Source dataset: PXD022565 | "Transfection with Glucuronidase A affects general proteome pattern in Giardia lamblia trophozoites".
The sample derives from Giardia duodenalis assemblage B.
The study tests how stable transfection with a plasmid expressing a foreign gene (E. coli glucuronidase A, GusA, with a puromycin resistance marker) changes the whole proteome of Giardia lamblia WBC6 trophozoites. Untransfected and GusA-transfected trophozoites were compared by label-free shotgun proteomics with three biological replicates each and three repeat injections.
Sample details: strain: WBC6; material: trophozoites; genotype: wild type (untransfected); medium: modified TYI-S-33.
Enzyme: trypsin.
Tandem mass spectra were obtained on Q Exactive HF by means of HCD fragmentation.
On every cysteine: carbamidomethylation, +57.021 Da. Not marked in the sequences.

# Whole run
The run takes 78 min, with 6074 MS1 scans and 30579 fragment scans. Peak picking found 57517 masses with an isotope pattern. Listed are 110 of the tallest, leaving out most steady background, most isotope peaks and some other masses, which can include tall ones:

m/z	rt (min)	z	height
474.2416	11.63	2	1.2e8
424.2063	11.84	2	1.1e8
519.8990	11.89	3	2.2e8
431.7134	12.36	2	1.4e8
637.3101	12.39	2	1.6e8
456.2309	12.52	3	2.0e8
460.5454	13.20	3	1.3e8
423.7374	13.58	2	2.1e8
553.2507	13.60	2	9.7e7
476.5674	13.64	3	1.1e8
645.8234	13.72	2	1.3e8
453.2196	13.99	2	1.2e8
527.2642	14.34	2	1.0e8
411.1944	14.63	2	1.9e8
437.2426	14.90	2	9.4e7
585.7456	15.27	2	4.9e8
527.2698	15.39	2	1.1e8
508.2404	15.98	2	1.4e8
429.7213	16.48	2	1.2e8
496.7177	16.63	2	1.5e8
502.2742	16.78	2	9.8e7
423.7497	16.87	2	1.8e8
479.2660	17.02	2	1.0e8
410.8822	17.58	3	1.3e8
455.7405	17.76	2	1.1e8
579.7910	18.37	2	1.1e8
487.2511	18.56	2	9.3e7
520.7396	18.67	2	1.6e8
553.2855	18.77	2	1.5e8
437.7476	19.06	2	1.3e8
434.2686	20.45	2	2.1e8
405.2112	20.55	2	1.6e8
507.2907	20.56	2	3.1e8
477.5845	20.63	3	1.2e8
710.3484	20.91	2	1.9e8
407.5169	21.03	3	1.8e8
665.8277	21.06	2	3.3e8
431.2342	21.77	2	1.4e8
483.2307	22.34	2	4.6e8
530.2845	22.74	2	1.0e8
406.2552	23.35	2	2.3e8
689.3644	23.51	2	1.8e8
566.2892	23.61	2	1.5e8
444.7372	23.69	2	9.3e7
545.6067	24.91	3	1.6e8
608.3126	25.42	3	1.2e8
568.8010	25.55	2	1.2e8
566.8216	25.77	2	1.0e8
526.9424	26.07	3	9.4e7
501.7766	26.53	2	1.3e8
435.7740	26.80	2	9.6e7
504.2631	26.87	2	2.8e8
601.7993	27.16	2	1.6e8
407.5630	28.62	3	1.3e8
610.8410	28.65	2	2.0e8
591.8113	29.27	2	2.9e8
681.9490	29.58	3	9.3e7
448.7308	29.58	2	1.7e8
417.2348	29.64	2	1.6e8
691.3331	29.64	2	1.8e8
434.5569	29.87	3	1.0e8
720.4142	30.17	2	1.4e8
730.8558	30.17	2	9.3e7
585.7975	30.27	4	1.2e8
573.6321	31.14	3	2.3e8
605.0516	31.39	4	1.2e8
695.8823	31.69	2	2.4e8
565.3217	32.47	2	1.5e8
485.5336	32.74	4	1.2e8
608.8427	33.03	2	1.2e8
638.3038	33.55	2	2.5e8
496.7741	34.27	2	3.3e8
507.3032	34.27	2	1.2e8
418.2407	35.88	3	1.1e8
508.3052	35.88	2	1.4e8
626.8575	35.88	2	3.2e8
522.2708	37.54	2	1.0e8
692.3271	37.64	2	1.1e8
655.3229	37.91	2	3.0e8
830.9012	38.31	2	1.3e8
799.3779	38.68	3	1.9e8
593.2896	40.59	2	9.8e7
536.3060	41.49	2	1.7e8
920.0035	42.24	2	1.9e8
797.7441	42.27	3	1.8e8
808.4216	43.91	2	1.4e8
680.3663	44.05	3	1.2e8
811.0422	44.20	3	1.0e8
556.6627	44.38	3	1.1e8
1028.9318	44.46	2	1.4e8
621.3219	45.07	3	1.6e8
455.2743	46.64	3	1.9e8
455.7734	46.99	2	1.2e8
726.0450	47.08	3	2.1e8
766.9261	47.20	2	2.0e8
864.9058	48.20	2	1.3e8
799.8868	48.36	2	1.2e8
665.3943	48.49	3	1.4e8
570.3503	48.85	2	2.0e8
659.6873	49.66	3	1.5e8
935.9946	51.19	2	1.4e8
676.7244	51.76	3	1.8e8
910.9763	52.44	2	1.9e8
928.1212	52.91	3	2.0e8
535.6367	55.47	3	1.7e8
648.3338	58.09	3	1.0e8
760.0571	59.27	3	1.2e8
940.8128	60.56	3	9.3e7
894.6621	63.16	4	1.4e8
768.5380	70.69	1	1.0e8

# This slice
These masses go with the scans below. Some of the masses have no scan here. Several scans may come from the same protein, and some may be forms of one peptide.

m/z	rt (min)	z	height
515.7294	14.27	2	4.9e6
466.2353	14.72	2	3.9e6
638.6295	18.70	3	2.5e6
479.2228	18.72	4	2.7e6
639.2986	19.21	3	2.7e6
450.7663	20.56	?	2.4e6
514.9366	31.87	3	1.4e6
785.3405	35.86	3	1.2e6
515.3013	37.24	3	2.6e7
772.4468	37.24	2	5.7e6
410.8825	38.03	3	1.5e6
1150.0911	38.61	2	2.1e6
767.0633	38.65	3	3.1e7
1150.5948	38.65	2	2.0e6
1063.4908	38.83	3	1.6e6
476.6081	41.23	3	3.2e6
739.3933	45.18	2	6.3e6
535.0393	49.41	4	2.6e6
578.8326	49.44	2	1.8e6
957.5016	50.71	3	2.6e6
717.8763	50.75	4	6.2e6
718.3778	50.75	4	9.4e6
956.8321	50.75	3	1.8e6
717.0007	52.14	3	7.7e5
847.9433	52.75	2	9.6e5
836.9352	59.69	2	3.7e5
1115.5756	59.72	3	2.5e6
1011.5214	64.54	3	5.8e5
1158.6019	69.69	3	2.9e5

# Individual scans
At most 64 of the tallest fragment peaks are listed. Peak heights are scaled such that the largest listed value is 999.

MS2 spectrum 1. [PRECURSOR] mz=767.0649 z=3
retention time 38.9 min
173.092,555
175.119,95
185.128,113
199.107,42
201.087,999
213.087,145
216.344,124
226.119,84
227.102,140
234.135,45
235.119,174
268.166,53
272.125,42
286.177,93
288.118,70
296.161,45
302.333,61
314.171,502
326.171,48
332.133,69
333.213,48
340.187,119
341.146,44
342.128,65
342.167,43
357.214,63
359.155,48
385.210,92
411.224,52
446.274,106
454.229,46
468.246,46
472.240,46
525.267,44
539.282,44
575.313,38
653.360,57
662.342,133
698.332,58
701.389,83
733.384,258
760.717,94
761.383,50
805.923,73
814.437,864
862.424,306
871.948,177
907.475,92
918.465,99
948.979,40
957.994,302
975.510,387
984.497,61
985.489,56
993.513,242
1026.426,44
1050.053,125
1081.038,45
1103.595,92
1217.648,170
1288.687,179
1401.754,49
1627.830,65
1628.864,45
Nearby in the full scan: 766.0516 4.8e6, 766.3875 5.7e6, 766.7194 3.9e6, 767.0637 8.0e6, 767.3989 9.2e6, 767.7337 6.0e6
Hits:
1. AELATADPELANKLEASEATVR (confidence 99%)
Assignments: [(201.087, "b2"), (814.437, "y15++"), (173.092, "a2"), (314.171, "b3"), (975.510, "y9"), (862.424, "y8"), (957.994, "y18++"), (733.384, "y7"), (993.513, "y19++"), (1288.687, "y12"), (871.948, "y16++"), (1217.648, "y11"), (213.087, "internal-DP"), (227.102, "internal-PE"), (662.342, "y6"), (1050.053, "y20++"), (340.187, "internal-PEL"), (185.128, "internal-LA"), (446.274, "y4"), (918.465, "b18-H2O++"), (175.119, "y1"), (286.177, "a3"), (907.475, "y17++"), (1103.595, "y10"), (385.210, "b4"), (701.389, "y13++"), (805.923, "y15-NH3++"), (288.118, "internal-TAD"), (342.128, "internal-DPE"), (357.214, "a4"), (984.497, "y19-H2O++"), (653.360, "internal-PELANK"), (411.224, "internal-PELA"), (761.383, "precursor-NH3+++"), (1401.754, "y13"), (359.155, "internal-ATAD"), (468.246, "b5-H2O"), (296.161, "b3-H2O"), (539.282, "b6-H2O"), (525.267, "internal-PELAN"), (199.107, "internal-PE-CO"), (948.979, "y18-H2O++"), (575.313, "y5")]

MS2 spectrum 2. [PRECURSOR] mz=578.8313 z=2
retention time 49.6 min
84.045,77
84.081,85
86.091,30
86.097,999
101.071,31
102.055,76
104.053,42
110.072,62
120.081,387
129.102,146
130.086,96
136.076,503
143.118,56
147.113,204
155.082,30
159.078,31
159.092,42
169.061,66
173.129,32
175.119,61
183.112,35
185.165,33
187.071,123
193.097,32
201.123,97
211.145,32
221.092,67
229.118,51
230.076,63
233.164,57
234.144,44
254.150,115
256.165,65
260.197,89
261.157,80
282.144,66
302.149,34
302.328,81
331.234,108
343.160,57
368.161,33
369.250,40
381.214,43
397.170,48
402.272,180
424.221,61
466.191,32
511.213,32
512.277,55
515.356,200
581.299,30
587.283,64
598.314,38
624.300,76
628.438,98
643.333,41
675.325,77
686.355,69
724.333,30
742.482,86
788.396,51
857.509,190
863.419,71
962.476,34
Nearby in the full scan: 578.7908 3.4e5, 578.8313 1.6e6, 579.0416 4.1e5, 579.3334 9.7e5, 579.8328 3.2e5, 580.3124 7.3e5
Hits:
1. EGIDNILAAIK (confidence 99%)
Assignments: [(86.097, "imm. L/I"), (147.113, "y1"), (515.356, "y5"), (857.509, "y8"), (402.272, "y4"), (129.102, "y1-H2O"), (187.071, "b2"), (331.234, "y3"), (628.438, "y6"), (201.123, "internal-ID-CO"), (130.086, "y1-NH3"), (260.197, "y2"), (742.482, "y7"), (84.081, "imm. K-NH3"), (84.045, "imm. E-H2O"), (102.055, "a1"), (624.300, "b6-H2O"), (169.061, "b2-H2O"), (282.144, "b3-H2O"), (256.165, "internal-LAA"), (230.076, "internal-DN"), (343.160, "internal-IDN"), (229.118, "internal-ID"), (397.170, "b4-H2O"), (369.250, "internal-ILAA"), (511.213, "b5-H2O"), (159.078, "a2")]

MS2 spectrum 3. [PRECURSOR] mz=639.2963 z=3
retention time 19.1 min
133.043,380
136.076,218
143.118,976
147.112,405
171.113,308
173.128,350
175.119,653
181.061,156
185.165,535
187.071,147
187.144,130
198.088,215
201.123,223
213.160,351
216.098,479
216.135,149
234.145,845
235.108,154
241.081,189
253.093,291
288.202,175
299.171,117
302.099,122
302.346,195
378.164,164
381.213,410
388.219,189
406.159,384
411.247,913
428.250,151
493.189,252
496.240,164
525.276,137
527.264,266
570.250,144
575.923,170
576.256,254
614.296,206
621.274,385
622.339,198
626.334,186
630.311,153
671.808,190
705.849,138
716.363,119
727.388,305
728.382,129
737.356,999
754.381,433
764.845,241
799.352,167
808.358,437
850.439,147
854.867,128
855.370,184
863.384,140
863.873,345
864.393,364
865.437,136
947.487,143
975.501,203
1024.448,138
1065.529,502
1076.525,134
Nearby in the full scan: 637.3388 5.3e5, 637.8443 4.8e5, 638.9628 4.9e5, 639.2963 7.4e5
Hits:
1. AVQSGEDFSEHTVNTHR picked at isotope +2 (confidence 99%)
Assignments: [(143.118, "a2"), (175.119, "y1"), (808.358, "y14++"), (863.873, "y15-NH3++"), (171.113, "b2"), (727.388, "y6"), (527.264, "y4"), (764.845, "y13++"), (614.296, "y10++"), (671.808, "y11++"), (626.334, "y5"), (799.352, "y14-H2O++"), (863.384, "y15-H2O++"), (302.099, "internal-GED"), (299.171, "b3")]

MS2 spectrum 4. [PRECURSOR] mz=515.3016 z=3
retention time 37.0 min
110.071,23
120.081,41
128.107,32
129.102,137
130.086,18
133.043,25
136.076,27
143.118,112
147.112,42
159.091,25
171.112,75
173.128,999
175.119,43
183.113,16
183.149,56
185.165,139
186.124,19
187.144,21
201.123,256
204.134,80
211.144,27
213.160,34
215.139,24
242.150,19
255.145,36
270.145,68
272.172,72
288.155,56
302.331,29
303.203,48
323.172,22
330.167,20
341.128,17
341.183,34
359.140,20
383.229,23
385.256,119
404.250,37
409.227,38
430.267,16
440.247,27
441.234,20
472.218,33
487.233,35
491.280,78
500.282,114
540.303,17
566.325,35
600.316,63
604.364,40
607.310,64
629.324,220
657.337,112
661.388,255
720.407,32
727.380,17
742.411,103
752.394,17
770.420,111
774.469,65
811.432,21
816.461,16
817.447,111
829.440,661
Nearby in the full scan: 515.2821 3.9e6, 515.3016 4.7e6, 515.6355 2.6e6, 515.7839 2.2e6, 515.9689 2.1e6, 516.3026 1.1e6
Hits:
1. AVKPTCLLGLSTVGK (confidence 99%)
Assignments: [(661.388, "y7"), (129.102, "y1-H2O"), (143.118, "a2"), (657.337, "b6"), (770.420, "b7"), (204.134, "y2"), (491.280, "y5"), (171.112, "b2"), (774.469, "y8"), (303.203, "y3"), (147.112, "y1"), (604.364, "y6"), (404.250, "y4"), (487.233, "internal-KPTC"), (472.218, "internal-PTCL"), (133.043, "imm. C(cam)"), (359.140, "internal-PTC"), (186.124, "y2-H2O"), (130.086, "y1-NH3"), (341.128, "internal-PTC-H2O")]
Apparently also in the isolation window: SISLEDLPR, 2+, precursor 515.28. Ions: y1 175.119, b2 201.123, y2 272.172, b3 288.155, y3 385.256, y4 500.282, y5 629.324, y6 742.411, y7 829.440

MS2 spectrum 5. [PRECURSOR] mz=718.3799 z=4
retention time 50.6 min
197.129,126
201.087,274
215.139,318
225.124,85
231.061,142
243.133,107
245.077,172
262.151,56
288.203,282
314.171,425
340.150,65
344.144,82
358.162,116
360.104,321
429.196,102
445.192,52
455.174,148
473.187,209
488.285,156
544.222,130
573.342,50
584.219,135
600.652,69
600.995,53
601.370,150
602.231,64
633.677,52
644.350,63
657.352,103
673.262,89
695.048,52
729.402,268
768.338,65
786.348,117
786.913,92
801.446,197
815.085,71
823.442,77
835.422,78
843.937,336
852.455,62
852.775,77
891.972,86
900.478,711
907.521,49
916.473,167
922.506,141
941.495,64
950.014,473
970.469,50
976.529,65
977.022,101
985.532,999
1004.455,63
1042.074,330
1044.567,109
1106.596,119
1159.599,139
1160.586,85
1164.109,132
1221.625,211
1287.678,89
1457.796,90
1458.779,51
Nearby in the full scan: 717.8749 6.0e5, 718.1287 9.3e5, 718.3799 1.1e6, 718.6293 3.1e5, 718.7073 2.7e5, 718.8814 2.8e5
Hits:
1. IAELDDEIAVLNDGLKDKDAEIAELR picked at isotope +2 (confidence 99%)
Assignments: [(985.532, "y18++"), (900.478, "y16++"), (950.014, "y17++"), (314.171, "b3"), (843.937, "y15++"), (1042.074, "y19++"), (360.104, "internal-DDE"), (215.139, "internal-EL-CO"), (288.203, "y2"), (201.087, "internal-AE"), (729.402, "y13++"), (1221.625, "y22++"), (473.187, "internal-ELDD"), (801.446, "y7"), (245.077, "internal-DE"), (916.473, "y8"), (488.285, "y4"), (601.370, "y5"), (231.061, "internal-DD"), (1159.599, "y10"), (1164.109, "y21++"), (1106.596, "y20++"), (786.348, "b7"), (358.162, "internal-ELD"), (1044.567, "y9"), (243.133, "internal-EL"), (657.352, "y18+++"), (429.196, "internal-AELD"), (977.022, "b18++"), (786.913, "y14++"), (1457.796, "y13"), (1287.678, "y11"), (891.972, "y16-NH3++"), (225.124, "internal-EL-H2O"), (344.144, "internal-LDD"), (835.422, "y15-NH3++"), (600.652, "y16+++"), (340.150, "internal-ELD-H2O"), (768.338, "b7-H2O"), (976.529, "y18-H2O++"), (941.495, "y17-NH3++"), (644.350, "y11++"), (852.455, "y23+++"), (633.677, "y17+++"), (695.048, "y19+++"), (970.469, "b9")]

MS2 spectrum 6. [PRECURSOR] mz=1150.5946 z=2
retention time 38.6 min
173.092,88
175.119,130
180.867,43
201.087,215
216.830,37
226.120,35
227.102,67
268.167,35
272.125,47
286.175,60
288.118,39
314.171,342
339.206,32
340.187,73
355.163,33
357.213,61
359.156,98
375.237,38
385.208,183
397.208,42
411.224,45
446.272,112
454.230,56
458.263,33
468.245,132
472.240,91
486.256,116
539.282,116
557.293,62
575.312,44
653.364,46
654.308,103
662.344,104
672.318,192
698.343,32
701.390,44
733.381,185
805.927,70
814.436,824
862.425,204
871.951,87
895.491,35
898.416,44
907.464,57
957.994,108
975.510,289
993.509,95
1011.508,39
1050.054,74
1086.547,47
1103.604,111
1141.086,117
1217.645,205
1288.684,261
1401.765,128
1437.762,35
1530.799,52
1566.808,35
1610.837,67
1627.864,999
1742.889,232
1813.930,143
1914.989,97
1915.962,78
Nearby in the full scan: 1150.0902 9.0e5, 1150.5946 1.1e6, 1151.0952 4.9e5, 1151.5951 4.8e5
Hits:
1. AELATADPELANKLEASEATVR picked at isotope +1 (confidence 99%)
Assignments: [(1627.864, "y15"), (814.436, "y15++"), (314.171, "b3"), (975.510, "y9"), (1288.684, "y12"), (1742.889, "y16"), (201.087, "b2"), (1217.645, "y11"), (862.425, "y8"), (672.318, "b7"), (733.381, "y7"), (385.208, "b4"), (1813.930, "y17"), (468.245, "b5-H2O"), (175.119, "y1"), (1401.765, "y13"), (1141.086, "precursor-H2O++"), (539.282, "b6-H2O"), (486.256, "b5"), (446.272, "y4"), (1103.604, "y10"), (957.994, "y18++"), (662.344, "y6"), (654.308, "b7-H2O"), (359.156, "internal-ATAD"), (1914.989, "y18"), (993.509, "y19++"), (173.092, "a2"), (871.951, "y16++"), (1050.054, "y20++"), (340.187, "internal-PEL"), (805.927, "y15-NH3++"), (1610.837, "y15-NH3"), (227.102, "internal-PE"), (557.293, "b6"), (357.213, "a4"), (286.175, "a3"), (907.464, "y17++"), (1530.799, "y14"), (653.364, "internal-PELANK"), (411.224, "internal-PELA"), (898.416, "b9"), (701.390, "y13++"), (575.312, "y5"), (1011.508, "b10"), (288.118, "internal-TAD"), (375.237, "y3"), (1437.762, "b14"), (1566.808, "b15"), (458.263, "a5")]

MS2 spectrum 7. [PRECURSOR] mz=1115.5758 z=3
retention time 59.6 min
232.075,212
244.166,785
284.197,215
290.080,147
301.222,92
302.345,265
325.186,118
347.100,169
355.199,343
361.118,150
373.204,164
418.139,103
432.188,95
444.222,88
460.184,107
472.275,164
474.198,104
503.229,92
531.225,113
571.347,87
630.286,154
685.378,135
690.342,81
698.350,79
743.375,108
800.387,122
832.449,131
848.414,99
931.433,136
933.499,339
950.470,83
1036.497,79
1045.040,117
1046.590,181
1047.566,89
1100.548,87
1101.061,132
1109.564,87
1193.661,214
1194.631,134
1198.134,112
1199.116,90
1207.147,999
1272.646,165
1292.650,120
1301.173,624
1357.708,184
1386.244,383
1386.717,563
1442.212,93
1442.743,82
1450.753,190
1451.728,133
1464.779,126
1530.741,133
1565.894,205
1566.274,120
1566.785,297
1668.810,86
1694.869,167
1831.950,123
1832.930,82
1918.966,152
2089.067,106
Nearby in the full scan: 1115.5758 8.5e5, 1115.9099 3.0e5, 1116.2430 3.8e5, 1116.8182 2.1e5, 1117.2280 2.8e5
Hits:
1. VLACEGLGMPVQGLSHETGTLFITFNVVEPK picked at isotope +1 (confidence 99%)
Assignments: [(1207.147, "y22++"), (244.166, "y2"), (1301.173, "y24++"), (1386.244, "y26++"), (355.199, "y3-H2O"), (933.499, "y8"), (1566.785, "y29++ isotope"), (284.197, "b3"), (1193.661, "y10"), (232.075, "internal-AC"), (1450.753, "y27++"), (1357.708, "y25++"), (1046.590, "y9"), (347.100, "internal-CEG"), (1694.869, "y15"), (1272.646, "y23++"), (373.204, "y3"), (472.275, "y4"), (630.286, "b6"), (1918.966, "y17"), (361.118, "internal-ACE"), (290.080, "internal-CE"), (931.433, "b9"), (685.378, "y6"), (1530.741, "y28++"), (832.449, "y7"), (1831.950, "y16"), (800.387, "b8"), (1292.650, "y24-NH3++"), (1566.274, "y29++"), (325.186, "internal-PVQ"), (1045.040, "y19++"), (1198.134, "y22-H2O++"), (743.375, "b7"), (460.184, "internal-CEGL"), (2089.067, "y19"), (474.198, "internal-LACE"), (418.139, "internal-ACEG"), (1442.212, "y27-NH3++"), (444.222, "b4"), (1109.564, "precursor-NH3+++"), (571.347, "y5"), (1100.548, "y20-NH3++")]

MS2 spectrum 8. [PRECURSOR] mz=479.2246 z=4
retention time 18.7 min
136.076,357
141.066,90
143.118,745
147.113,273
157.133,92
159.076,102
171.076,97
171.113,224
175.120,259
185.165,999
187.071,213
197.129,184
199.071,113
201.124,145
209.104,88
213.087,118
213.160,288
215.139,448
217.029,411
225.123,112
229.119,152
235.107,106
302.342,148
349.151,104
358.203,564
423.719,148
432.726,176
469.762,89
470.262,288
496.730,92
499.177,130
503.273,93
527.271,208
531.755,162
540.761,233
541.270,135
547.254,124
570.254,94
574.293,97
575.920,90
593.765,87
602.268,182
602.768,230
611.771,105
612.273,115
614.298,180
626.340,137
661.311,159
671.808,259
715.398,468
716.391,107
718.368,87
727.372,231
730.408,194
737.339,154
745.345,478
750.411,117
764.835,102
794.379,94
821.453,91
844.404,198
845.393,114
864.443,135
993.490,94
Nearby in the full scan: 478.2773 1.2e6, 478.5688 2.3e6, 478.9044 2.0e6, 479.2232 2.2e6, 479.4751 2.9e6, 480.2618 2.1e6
Hits:
1. AVQSGEDFSEHTVNTHR (confidence 99%)
Assignments: [(143.118, "a2"), (175.120, "y1"), (671.808, "y11++"), (540.761, "y9++"), (727.372, "y6"), (171.113, "b2"), (527.271, "y4"), (614.298, "y10++"), (432.726, "y7++"), (531.755, "y9-H2O++"), (423.719, "y7-H2O++"), (626.340, "y5"), (864.443, "y7"), (764.835, "y13++"), (993.490, "y8")]

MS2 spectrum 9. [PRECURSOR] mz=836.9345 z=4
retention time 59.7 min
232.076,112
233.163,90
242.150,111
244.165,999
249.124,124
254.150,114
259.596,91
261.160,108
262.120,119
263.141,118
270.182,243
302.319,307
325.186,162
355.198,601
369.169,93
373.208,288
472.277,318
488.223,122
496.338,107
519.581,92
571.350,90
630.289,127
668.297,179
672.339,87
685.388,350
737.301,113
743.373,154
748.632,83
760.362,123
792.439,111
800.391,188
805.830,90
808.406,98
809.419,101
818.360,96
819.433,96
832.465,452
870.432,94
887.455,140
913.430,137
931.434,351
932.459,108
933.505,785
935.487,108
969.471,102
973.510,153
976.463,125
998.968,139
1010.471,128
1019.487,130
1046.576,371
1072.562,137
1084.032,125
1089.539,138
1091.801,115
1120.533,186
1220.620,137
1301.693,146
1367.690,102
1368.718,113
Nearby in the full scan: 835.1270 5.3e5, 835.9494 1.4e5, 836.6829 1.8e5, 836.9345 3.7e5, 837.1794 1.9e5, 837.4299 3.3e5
Hits:
1. VLACEGLGMPVQGLSHETGTLFITFNVVEPK picked at isotope +1 (confidence 90%)
Assignments: [(244.165, "y2"), (933.505, "y8"), (355.198, "y3-H2O"), (832.465, "y7"), (1046.576, "y9"), (931.434, "b9"), (685.388, "y6"), (472.277, "y4"), (373.208, "y3"), (800.391, "b8"), (325.186, "internal-PVQ"), (743.373, "b7"), (913.430, "b9-H2O"), (1019.487, "b20++"), (1010.471, "b10-H2O"), (630.289, "b6"), (249.124, "internal-TF"), (262.120, "internal-FN"), (232.076, "internal-AC"), (261.160, "internal-LF"), (233.163, "internal-LF-CO"), (571.350, "y5")]

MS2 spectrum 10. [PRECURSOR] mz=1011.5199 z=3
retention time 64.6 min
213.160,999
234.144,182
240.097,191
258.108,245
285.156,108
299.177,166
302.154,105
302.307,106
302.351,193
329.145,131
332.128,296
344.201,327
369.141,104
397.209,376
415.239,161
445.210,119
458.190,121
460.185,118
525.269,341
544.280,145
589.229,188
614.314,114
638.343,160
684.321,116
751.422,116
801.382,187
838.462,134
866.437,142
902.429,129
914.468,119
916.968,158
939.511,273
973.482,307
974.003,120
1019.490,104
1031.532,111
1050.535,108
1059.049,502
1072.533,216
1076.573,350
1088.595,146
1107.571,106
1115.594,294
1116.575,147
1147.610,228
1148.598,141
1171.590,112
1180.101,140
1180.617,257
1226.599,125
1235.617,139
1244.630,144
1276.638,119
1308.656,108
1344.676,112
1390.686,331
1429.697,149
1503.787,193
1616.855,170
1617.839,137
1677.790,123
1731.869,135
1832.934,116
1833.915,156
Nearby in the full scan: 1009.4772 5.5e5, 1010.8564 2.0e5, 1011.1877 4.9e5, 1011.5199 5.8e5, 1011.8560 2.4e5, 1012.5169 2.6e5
Hits: none found

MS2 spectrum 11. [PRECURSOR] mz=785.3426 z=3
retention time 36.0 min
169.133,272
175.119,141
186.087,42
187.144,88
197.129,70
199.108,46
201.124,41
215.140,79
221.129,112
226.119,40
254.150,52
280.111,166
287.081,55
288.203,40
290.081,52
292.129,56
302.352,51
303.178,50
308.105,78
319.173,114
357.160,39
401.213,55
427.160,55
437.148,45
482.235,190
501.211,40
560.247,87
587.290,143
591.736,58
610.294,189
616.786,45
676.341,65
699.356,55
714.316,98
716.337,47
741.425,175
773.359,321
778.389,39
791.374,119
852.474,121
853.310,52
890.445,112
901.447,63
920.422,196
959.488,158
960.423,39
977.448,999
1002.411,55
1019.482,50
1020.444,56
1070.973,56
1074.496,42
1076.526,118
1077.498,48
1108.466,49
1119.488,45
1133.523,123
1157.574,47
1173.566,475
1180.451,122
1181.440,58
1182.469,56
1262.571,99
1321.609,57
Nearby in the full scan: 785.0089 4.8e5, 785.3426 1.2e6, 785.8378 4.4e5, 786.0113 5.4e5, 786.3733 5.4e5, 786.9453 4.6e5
Hits:
1. SKNAWECGSCPVGFYQYSGR picked at isotope +1 (confidence 99%)
Assignments: [(977.448, "y8"), (1173.566, "y10"), (773.359, "y6"), (169.133, "internal-PV-CO"), (920.422, "y7"), (482.235, "y4"), (610.294, "y5"), (587.290, "b5"), (175.119, "y1"), (1180.451, "b10"), (1076.526, "y9"), (319.173, "y3"), (197.129, "internal-PV"), (292.129, "internal-YQ"), (1002.411, "b9-H2O"), (401.213, "b4"), (254.150, "internal-PVG"), (290.081, "internal-EC"), (716.337, "b6"), (199.108, "b2-NH3"), (186.087, "internal-NA"), (501.211, "internal-NAWE"), (960.423, "y8-NH3"), (357.160, "internal-CPV")]

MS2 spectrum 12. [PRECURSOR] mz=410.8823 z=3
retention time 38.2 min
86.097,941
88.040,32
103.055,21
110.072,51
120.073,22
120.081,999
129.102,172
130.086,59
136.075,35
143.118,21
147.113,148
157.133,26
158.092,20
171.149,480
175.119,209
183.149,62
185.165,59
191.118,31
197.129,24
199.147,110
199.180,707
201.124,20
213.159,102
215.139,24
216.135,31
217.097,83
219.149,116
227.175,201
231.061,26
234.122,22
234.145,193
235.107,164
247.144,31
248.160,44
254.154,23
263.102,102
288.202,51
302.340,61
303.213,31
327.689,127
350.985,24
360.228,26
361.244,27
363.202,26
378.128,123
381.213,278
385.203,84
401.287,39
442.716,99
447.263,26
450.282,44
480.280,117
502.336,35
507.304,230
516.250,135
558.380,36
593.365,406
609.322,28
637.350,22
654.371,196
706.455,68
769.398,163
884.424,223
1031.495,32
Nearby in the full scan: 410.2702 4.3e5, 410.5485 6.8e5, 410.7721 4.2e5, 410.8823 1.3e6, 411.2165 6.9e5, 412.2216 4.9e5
Hits:
1. VVFDDFGFKR picked at isotope +1 (confidence 99%)
Assignments: [(120.081, "imm. F"), (171.149, "a2"), (507.304, "y4"), (884.424, "y7"), (175.119, "y1"), (654.371, "y5"), (769.398, "y6"), (516.250, "y8++"), (327.689, "y5++"), (378.128, "internal-FDD"), (442.716, "y7++"), (385.203, "y6++"), (450.282, "y3"), (1031.495, "y8"), (88.040, "imm. D"), (303.213, "y2"), (254.154, "y4++"), (637.350, "y5-NH3"), (158.092, "y1-NH3")]

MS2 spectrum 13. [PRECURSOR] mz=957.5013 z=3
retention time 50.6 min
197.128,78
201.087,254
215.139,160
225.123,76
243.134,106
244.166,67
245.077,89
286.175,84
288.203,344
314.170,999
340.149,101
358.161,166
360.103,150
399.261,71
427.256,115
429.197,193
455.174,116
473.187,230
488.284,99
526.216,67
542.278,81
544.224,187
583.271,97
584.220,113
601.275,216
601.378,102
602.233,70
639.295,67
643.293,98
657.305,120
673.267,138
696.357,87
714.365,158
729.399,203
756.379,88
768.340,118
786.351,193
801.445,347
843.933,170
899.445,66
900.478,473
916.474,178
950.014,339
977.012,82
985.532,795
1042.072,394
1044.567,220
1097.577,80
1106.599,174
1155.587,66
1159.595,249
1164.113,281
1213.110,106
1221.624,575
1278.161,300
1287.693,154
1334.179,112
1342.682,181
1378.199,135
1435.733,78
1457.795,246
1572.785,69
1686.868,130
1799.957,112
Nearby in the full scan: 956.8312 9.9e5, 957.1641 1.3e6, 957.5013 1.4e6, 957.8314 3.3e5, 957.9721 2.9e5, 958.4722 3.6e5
Hits:
1. IAELDDEIAVLNDGLKDKDAEIAELR picked at isotope +2 (confidence 99%)
Assignments: [(314.170, "b3"), (985.532, "y18++"), (1221.624, "y22++"), (900.478, "y16++"), (1042.072, "y19++"), (801.445, "y7"), (288.203, "y2"), (950.014, "y17++"), (1278.161, "y23++"), (1164.113, "y21++"), (201.087, "internal-AE"), (1159.595, "y10"), (1457.795, "y13"), (473.187, "internal-ELDD"), (1044.567, "y9"), (729.399, "y13++"), (786.351, "b7"), (429.197, "internal-AELD"), (1342.682, "y24++"), (916.474, "y8"), (1106.599, "y20++"), (843.933, "y15++"), (358.161, "internal-ELD"), (215.139, "internal-EL-CO"), (1287.693, "y11"), (360.103, "internal-DDE"), (1378.199, "y25++"), (1686.868, "y15"), (657.305, "b6"), (768.340, "b7-H2O"), (427.256, "b4"), (1799.957, "y16"), (1334.179, "y24-NH3++"), (243.134, "internal-EL"), (1213.110, "y22-NH3++"), (340.149, "internal-ELD-H2O"), (488.284, "y4"), (245.077, "internal-DE"), (286.175, "a3"), (977.012, "b18++"), (542.278, "b5"), (1097.577, "y20-H2O++"), (225.123, "internal-EL-H2O"), (399.261, "a4"), (639.295, "b6-H2O"), (1155.587, "y21-NH3++"), (899.445, "b8")]

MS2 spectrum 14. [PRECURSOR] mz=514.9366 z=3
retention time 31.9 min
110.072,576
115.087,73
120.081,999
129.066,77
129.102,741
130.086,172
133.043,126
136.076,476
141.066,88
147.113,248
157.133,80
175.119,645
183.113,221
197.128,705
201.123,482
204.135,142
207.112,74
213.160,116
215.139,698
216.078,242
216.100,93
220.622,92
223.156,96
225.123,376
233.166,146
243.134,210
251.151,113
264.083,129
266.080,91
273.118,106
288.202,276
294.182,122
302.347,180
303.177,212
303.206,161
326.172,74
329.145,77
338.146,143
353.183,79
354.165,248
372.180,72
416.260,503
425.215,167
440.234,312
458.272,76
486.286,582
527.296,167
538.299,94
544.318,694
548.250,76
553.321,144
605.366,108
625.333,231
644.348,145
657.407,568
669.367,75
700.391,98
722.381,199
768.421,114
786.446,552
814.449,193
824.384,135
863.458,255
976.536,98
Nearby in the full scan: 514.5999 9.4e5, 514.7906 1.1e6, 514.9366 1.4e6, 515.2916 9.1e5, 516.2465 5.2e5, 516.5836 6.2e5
Hits:
1. EVAEHLYFLHGAR picked at isotope +1 (confidence 99%)
Assignments: [(120.081, "imm. F"), (175.119, "y1"), (110.072, "imm. H"), (201.123, "a2"), (136.076, "imm. Y"), (440.234, "y4"), (863.458, "y7"), (303.177, "y3"), (553.321, "y5"), (338.146, "internal-AEH"), (976.536, "y8"), (700.391, "y6"), (220.622, "y4++"), (548.250, "b5-H2O")]

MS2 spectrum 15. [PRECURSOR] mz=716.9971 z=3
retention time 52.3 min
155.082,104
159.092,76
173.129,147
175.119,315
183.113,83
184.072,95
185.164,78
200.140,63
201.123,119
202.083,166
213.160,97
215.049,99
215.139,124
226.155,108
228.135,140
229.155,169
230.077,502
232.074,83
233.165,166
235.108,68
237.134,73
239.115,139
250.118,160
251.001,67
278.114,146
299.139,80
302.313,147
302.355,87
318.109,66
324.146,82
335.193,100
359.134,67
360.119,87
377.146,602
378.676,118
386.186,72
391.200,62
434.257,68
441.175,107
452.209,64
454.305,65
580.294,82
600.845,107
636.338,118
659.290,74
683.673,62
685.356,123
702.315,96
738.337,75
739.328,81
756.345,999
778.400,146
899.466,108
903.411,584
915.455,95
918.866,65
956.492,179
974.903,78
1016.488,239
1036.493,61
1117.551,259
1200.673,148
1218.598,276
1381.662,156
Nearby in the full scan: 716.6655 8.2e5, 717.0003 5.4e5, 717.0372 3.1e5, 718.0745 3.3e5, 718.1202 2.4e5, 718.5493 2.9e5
Hits:
1. NDFINYYTTLFPTHMDR picked at isotope +1 (confidence 55%)
2. NDFIN(deam)YYTTLFPTHMDR (confidence 40%)
Assignments (first sequence): [(756.345, "y6"), (377.146, "b3"), (903.411, "y7"), (230.077, "b2"), (175.119, "y1"), (1218.598, "y10"), (1117.551, "y9"), (1016.488, "y8"), (202.083, "a2"), (250.118, "internal-NY-CO"), (1381.662, "y11"), (278.114, "internal-NY"), (228.135, "internal-IN"), (239.115, "internal-TH"), (215.139, "internal-TL"), (378.676, "y6++"), (441.175, "internal-NYY"), (360.119, "b3-NH3"), (739.328, "y6-NH3"), (738.337, "y6-H2O"), (659.290, "y5"), (359.134, "b3-H2O"), (452.209, "y7++"), (200.140, "internal-IN-CO"), (391.200, "internal-INY")]

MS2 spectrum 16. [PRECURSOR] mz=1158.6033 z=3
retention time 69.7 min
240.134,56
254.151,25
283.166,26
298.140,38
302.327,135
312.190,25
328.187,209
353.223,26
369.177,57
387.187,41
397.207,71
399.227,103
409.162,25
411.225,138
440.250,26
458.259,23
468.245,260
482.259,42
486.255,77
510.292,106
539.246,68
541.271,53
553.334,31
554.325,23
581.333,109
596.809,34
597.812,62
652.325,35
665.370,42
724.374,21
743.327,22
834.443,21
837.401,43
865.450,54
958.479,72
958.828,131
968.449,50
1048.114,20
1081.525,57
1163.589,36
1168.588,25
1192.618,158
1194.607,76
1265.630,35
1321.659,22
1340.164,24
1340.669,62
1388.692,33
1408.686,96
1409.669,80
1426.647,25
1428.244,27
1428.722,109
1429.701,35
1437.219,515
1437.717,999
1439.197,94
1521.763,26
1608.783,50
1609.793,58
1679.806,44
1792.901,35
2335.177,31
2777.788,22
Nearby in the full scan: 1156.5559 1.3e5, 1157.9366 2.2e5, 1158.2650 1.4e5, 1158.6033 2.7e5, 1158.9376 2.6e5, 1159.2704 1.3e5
Hits:
1. DLVASIPPGTADIGQMLLASISEPMVAEFTNKR picked at isotope +2 (confidence 90%)
Assignments: [(1437.717, "y27++ isotope"), (1437.219, "y27++"), (468.245, "b5-H2O"), (328.187, "b3"), (1192.618, "y10"), (581.333, "b6-H2O"), (1428.722, "y27-NH3++"), (399.227, "b4"), (1408.686, "y12"), (486.255, "b5"), (539.246, "internal-PPGTAD"), (1340.669, "y25++ isotope"), (1609.793, "y14 isotope"), (865.450, "y7"), (1608.783, "y14"), (665.370, "y5"), (652.325, "y11-H2O++"), (1792.901, "y16"), (596.809, "y10++"), (1388.692, "y26++"), (2335.177, "y21"), (1428.244, "y27-H2O++"), (1521.763, "y13"), (1340.164, "y25++"), (458.259, "a5"), (1321.659, "y11")]

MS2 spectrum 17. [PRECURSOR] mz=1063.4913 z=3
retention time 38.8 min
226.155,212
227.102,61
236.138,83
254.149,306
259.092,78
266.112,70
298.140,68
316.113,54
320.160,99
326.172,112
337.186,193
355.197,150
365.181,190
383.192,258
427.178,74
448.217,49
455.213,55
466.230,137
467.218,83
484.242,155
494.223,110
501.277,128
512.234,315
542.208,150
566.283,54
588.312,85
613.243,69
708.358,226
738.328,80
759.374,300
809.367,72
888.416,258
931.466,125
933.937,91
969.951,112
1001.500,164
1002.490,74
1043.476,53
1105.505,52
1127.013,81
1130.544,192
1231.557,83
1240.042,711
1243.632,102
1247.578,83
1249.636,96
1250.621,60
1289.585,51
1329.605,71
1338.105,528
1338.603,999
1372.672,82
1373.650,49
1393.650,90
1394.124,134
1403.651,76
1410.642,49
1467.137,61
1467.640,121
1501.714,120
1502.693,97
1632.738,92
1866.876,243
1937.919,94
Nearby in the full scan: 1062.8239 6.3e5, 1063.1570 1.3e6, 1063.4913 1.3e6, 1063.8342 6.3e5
Hits:
1. GPVEEPVPEAEDAPHMEEIEIEGNSPQTR picked at isotope +2 (confidence 99%)
Assignments: [(1338.603, "y24++ isotope"), (1240.042, "y22++"), (1338.105, "y24++"), (512.234, "b5"), (254.149, "b3"), (759.374, "y7"), (383.192, "b4"), (888.416, "y8"), (1866.876, "y16"), (708.358, "b7"), (226.155, "a3"), (1130.544, "y10"), (365.181, "b4-H2O"), (1001.500, "y9"), (484.242, "a5"), (542.208, "internal-PEAED"), (355.197, "a4"), (1394.124, "y25-NH3++"), (501.277, "y4"), (1467.640, "y26++ isotope"), (1501.714, "y13"), (326.172, "internal-PVE"), (494.223, "b5-H2O"), (1243.632, "y11"), (1937.919, "y17"), (1632.738, "y14"), (933.937, "y16++"), (1393.650, "y25-H2O++"), (588.312, "y5"), (1231.557, "b12-H2O"), (236.138, "b3-H2O"), (1372.672, "y12"), (1127.013, "y20++"), (259.092, "internal-EE"), (1329.605, "y24-NH3++"), (613.243, "internal-PEAEDA"), (298.140, "internal-PEA"), (227.102, "internal-EP"), (1467.137, "y26++"), (455.213, "internal-PVEE"), (316.113, "internal-AED"), (1289.585, "y23++")]

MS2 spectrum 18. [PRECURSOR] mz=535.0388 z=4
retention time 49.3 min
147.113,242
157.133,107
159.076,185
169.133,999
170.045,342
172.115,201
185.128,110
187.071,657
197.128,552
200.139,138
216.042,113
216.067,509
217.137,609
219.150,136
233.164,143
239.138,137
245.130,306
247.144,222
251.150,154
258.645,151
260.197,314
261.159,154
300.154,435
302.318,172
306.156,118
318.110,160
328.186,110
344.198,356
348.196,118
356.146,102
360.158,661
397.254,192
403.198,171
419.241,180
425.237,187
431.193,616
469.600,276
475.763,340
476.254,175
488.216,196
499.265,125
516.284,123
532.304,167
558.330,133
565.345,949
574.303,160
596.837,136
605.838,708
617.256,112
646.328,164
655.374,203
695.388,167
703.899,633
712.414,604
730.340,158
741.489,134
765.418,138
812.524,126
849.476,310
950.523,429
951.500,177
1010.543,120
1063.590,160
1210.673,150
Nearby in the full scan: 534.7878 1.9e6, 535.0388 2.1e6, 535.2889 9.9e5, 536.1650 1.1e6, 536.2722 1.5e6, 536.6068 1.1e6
Hits:
1. MIDAIGEPVFLTHFPAHLK picked at isotope +1 (confidence 99%)
Assignments: [(169.133, "internal-PV-CO"), (565.345, "y5"), (605.838, "y10++"), (360.158, "b3"), (187.071, "internal-DA"), (703.899, "y12++"), (431.193, "b4"), (217.137, "a2"), (712.414, "y6"), (197.128, "internal-PV"), (300.154, "internal-IDA"), (950.523, "y8"), (344.198, "internal-PVF"), (475.763, "y8++"), (260.197, "y2"), (849.476, "y7"), (245.130, "b2"), (469.600, "y12+++"), (147.113, "y1"), (247.144, "internal-VF"), (655.374, "y11++"), (397.254, "y3"), (425.237, "y7++"), (159.076, "internal-DA-CO"), (419.241, "internal-PAHL"), (403.198, "a4"), (695.388, "y6-NH3"), (532.304, "y9++"), (1063.590, "y9"), (730.340, "b7"), (251.150, "internal-HL"), (261.159, "internal-FL"), (1210.673, "y10"), (233.164, "internal-FL-CO"), (596.837, "y10-H2O++"), (219.150, "internal-VF-CO"), (558.330, "internal-PVFLT"), (499.265, "internal-FLTH"), (306.156, "internal-PAH"), (348.196, "y6-NH3++"), (185.128, "internal-AI"), (157.133, "internal-AI-CO")]

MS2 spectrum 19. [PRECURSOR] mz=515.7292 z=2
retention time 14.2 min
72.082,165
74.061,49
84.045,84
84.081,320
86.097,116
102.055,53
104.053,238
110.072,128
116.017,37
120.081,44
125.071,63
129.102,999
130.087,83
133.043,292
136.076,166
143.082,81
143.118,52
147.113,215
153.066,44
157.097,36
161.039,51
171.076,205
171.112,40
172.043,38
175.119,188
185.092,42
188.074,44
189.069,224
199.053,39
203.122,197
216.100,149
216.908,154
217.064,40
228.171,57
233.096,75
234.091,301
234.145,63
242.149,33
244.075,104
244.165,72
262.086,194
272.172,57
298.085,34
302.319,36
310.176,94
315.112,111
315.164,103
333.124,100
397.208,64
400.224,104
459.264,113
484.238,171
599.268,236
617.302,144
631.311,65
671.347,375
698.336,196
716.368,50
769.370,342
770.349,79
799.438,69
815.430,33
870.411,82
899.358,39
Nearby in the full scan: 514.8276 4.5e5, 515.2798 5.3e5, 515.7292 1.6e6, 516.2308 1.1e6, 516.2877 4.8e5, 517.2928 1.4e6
Hits:
1. CTAVDSSYK (confidence 99%)
Assignments: [(129.102, "y1-H2O"), (769.370, "y7"), (84.081, "imm. K-NH3"), (234.091, "a2"), (133.043, "a1"), (599.268, "y5"), (147.113, "y1"), (698.336, "y6"), (262.086, "b2"), (484.238, "y4"), (136.076, "imm. Y"), (72.082, "imm. V"), (315.112, "b3-H2O"), (244.075, "b2-H2O"), (333.124, "b3"), (310.176, "y2"), (130.087, "y1-NH3"), (870.411, "y8"), (397.208, "y3"), (74.061, "imm. T")]

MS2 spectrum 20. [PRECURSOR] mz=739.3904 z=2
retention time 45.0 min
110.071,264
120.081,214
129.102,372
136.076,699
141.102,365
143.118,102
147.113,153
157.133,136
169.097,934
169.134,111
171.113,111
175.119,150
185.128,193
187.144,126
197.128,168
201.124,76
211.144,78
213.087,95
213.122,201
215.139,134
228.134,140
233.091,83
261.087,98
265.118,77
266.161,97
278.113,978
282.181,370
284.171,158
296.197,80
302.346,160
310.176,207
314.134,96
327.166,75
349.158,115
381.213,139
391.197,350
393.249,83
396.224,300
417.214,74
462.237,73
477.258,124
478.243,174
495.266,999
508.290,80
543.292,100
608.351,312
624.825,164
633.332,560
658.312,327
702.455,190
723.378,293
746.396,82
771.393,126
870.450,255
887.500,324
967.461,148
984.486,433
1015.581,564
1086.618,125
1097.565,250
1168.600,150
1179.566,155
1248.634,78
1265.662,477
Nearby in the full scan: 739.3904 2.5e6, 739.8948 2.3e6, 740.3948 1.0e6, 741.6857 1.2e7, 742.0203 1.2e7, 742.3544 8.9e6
Hits:
1. (ac)-AVPALNFDIPNHK (confidence 99%)
Assignments: [(495.266, "y4"), (169.097, "internal-PA"), (633.332, "y11++"), (1265.662, "y11"), (984.486, "y8"), (129.102, "y1-H2O"), (282.181, "a3"), (141.102, "internal-PA-CO"), (396.224, "internal-PALN"), (723.378, "y6"), (110.071, "imm. H"), (1097.565, "y9"), (120.081, "imm. F"), (310.176, "b3"), (213.122, "b2"), (185.128, "a2"), (478.243, "y4-NH3"), (197.128, "internal-VP"), (624.825, "y11-NH3++"), (284.171, "y2"), (147.113, "y1"), (1168.600, "y10"), (967.461, "y8-NH3"), (228.134, "internal-LN"), (381.213, "b4"), (477.258, "y4-H2O"), (169.134, "internal-VP-CO"), (543.292, "internal-PALNF"), (266.161, "y2-H2O"), (211.144, "internal-IP"), (1248.634, "y11-NH3")]

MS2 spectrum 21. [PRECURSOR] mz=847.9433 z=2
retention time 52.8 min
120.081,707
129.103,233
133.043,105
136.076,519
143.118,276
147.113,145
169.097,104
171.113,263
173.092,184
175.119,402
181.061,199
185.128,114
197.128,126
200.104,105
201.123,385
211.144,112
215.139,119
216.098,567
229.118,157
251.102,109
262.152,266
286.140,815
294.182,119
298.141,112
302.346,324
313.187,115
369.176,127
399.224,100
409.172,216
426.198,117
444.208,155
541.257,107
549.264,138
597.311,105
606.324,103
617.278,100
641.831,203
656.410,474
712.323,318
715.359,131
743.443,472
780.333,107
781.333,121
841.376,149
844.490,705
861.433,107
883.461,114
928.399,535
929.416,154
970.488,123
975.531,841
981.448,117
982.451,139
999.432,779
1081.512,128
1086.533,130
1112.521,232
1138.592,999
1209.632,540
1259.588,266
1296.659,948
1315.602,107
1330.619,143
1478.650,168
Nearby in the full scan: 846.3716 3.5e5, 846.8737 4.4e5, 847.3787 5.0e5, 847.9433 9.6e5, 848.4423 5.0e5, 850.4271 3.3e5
Hits:
1. GIDISAYMTSPSALLR (confidence 99%)
Assignments: [(1138.592, "y10"), (1296.659, "y12"), (975.531, "y9"), (286.140, "b3"), (844.490, "y8"), (1209.632, "y11"), (136.076, "imm. Y"), (656.410, "y6"), (743.443, "y7"), (175.119, "y1"), (201.123, "internal-IS"), (143.118, "a2"), (171.113, "b2"), (229.118, "internal-ID"), (185.128, "internal-AL"), (399.224, "b4")]

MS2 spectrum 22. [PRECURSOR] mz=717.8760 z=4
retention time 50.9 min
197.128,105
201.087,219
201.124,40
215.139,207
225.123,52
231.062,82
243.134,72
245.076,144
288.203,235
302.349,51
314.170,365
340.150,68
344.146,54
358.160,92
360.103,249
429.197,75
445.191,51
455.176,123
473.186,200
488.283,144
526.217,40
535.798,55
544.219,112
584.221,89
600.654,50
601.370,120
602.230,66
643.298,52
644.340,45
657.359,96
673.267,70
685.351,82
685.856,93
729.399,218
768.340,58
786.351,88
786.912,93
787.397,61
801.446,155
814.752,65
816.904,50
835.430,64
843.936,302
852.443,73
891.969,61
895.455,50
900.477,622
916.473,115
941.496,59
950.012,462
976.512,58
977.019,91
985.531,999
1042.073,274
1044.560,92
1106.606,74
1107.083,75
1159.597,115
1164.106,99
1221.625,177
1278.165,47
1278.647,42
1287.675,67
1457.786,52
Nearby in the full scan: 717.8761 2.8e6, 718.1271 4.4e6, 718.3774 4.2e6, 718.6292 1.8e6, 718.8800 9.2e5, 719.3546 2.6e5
Hits:
1. IAELDDEIAVLNDGLKDKDAEIAELR (confidence 99%)
Assignments: [(985.531, "y18++"), (900.477, "y16++"), (950.012, "y17++"), (314.170, "b3"), (843.936, "y15++"), (1042.073, "y19++"), (360.103, "internal-DDE"), (288.203, "y2"), (201.087, "internal-AE"), (729.399, "y13++"), (215.139, "internal-EL-CO"), (473.186, "internal-ELDD"), (1221.625, "y22++"), (801.446, "y7"), (245.076, "internal-DE"), (488.283, "y4"), (601.370, "y5"), (916.473, "y8"), (1159.597, "y10"), (1164.106, "y21++"), (657.359, "y18+++"), (786.912, "y14++"), (358.160, "internal-ELD"), (1044.560, "y9"), (977.019, "b18++"), (786.351, "b7"), (231.062, "internal-DD"), (429.197, "internal-AELD"), (1106.606, "y20++"), (852.443, "y23+++"), (243.134, "internal-EL"), (340.150, "internal-ELD-H2O"), (1287.675, "y11"), (814.752, "y22+++"), (835.430, "y15-NH3++"), (891.969, "y16-NH3++"), (941.496, "y17-NH3++"), (768.340, "b7-H2O"), (976.512, "y18-H2O++"), (344.146, "internal-LDD"), (225.123, "internal-EL-H2O"), (1457.786, "y13"), (600.654, "y16+++"), (895.455, "y24+++"), (1278.165, "y23++"), (644.340, "y11++"), (1278.647, "b12-H2O")]

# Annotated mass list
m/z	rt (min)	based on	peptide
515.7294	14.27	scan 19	CTAVDSSYK
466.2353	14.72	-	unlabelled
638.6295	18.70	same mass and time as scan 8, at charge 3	AVQSGEDFSEHTVNTHR
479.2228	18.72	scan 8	AVQSGEDFSEHTVNTHR
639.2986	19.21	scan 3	AVQSGEDFSEHTVNTHR picked at isotope +2
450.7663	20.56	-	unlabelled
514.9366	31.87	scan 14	EVAEHLYFLHGAR picked at isotope +1
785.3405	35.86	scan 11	SKNAWECGSCPVGFYQYSGR picked at isotope +1
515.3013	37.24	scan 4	AVKPTCLLGLSTVGK
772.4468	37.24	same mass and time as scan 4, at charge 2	AVKPTCLLGLSTVGK
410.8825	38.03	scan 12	VVFDDFGFKR picked at isotope +1
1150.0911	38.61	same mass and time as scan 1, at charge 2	AELATADPELANKLEASEATVR
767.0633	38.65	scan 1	AELATADPELANKLEASEATVR
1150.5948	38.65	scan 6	AELATADPELANKLEASEATVR picked at isotope +1
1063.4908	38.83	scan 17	GPVEEPVPEAEDAPHMEEIEIEGNSPQTR picked at isotope +2
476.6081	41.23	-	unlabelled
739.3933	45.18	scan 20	(ac)-AVPALNFDIPNHK
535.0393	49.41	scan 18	MIDAIGEPVFLTHFPAHLK picked at isotope +1
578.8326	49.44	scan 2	EGIDNILAAIK
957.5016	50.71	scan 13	IAELDDEIAVLNDGLKDKDAEIAELR picked at isotope +2
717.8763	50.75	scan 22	IAELDDEIAVLNDGLKDKDAEIAELR
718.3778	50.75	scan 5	IAELDDEIAVLNDGLKDKDAEIAELR picked at isotope +2
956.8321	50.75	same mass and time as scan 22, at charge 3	IAELDDEIAVLNDGLKDKDAEIAELR
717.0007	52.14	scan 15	NDFINYYTTLFPTHMDR picked at isotope +1 (uncertain)
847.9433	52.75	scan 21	GIDISAYMTSPSALLR
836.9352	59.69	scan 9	VLACEGLGMPVQGLSHETGTLFITFNVVEPK picked at isotope +1
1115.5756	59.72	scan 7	VLACEGLGMPVQGLSHETGTLFITFNVVEPK picked at isotope +1
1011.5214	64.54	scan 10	unlabelled
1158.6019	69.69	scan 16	DLVASIPPGTADIGQMLLASISEPMVAEFTNKR picked at isotope +2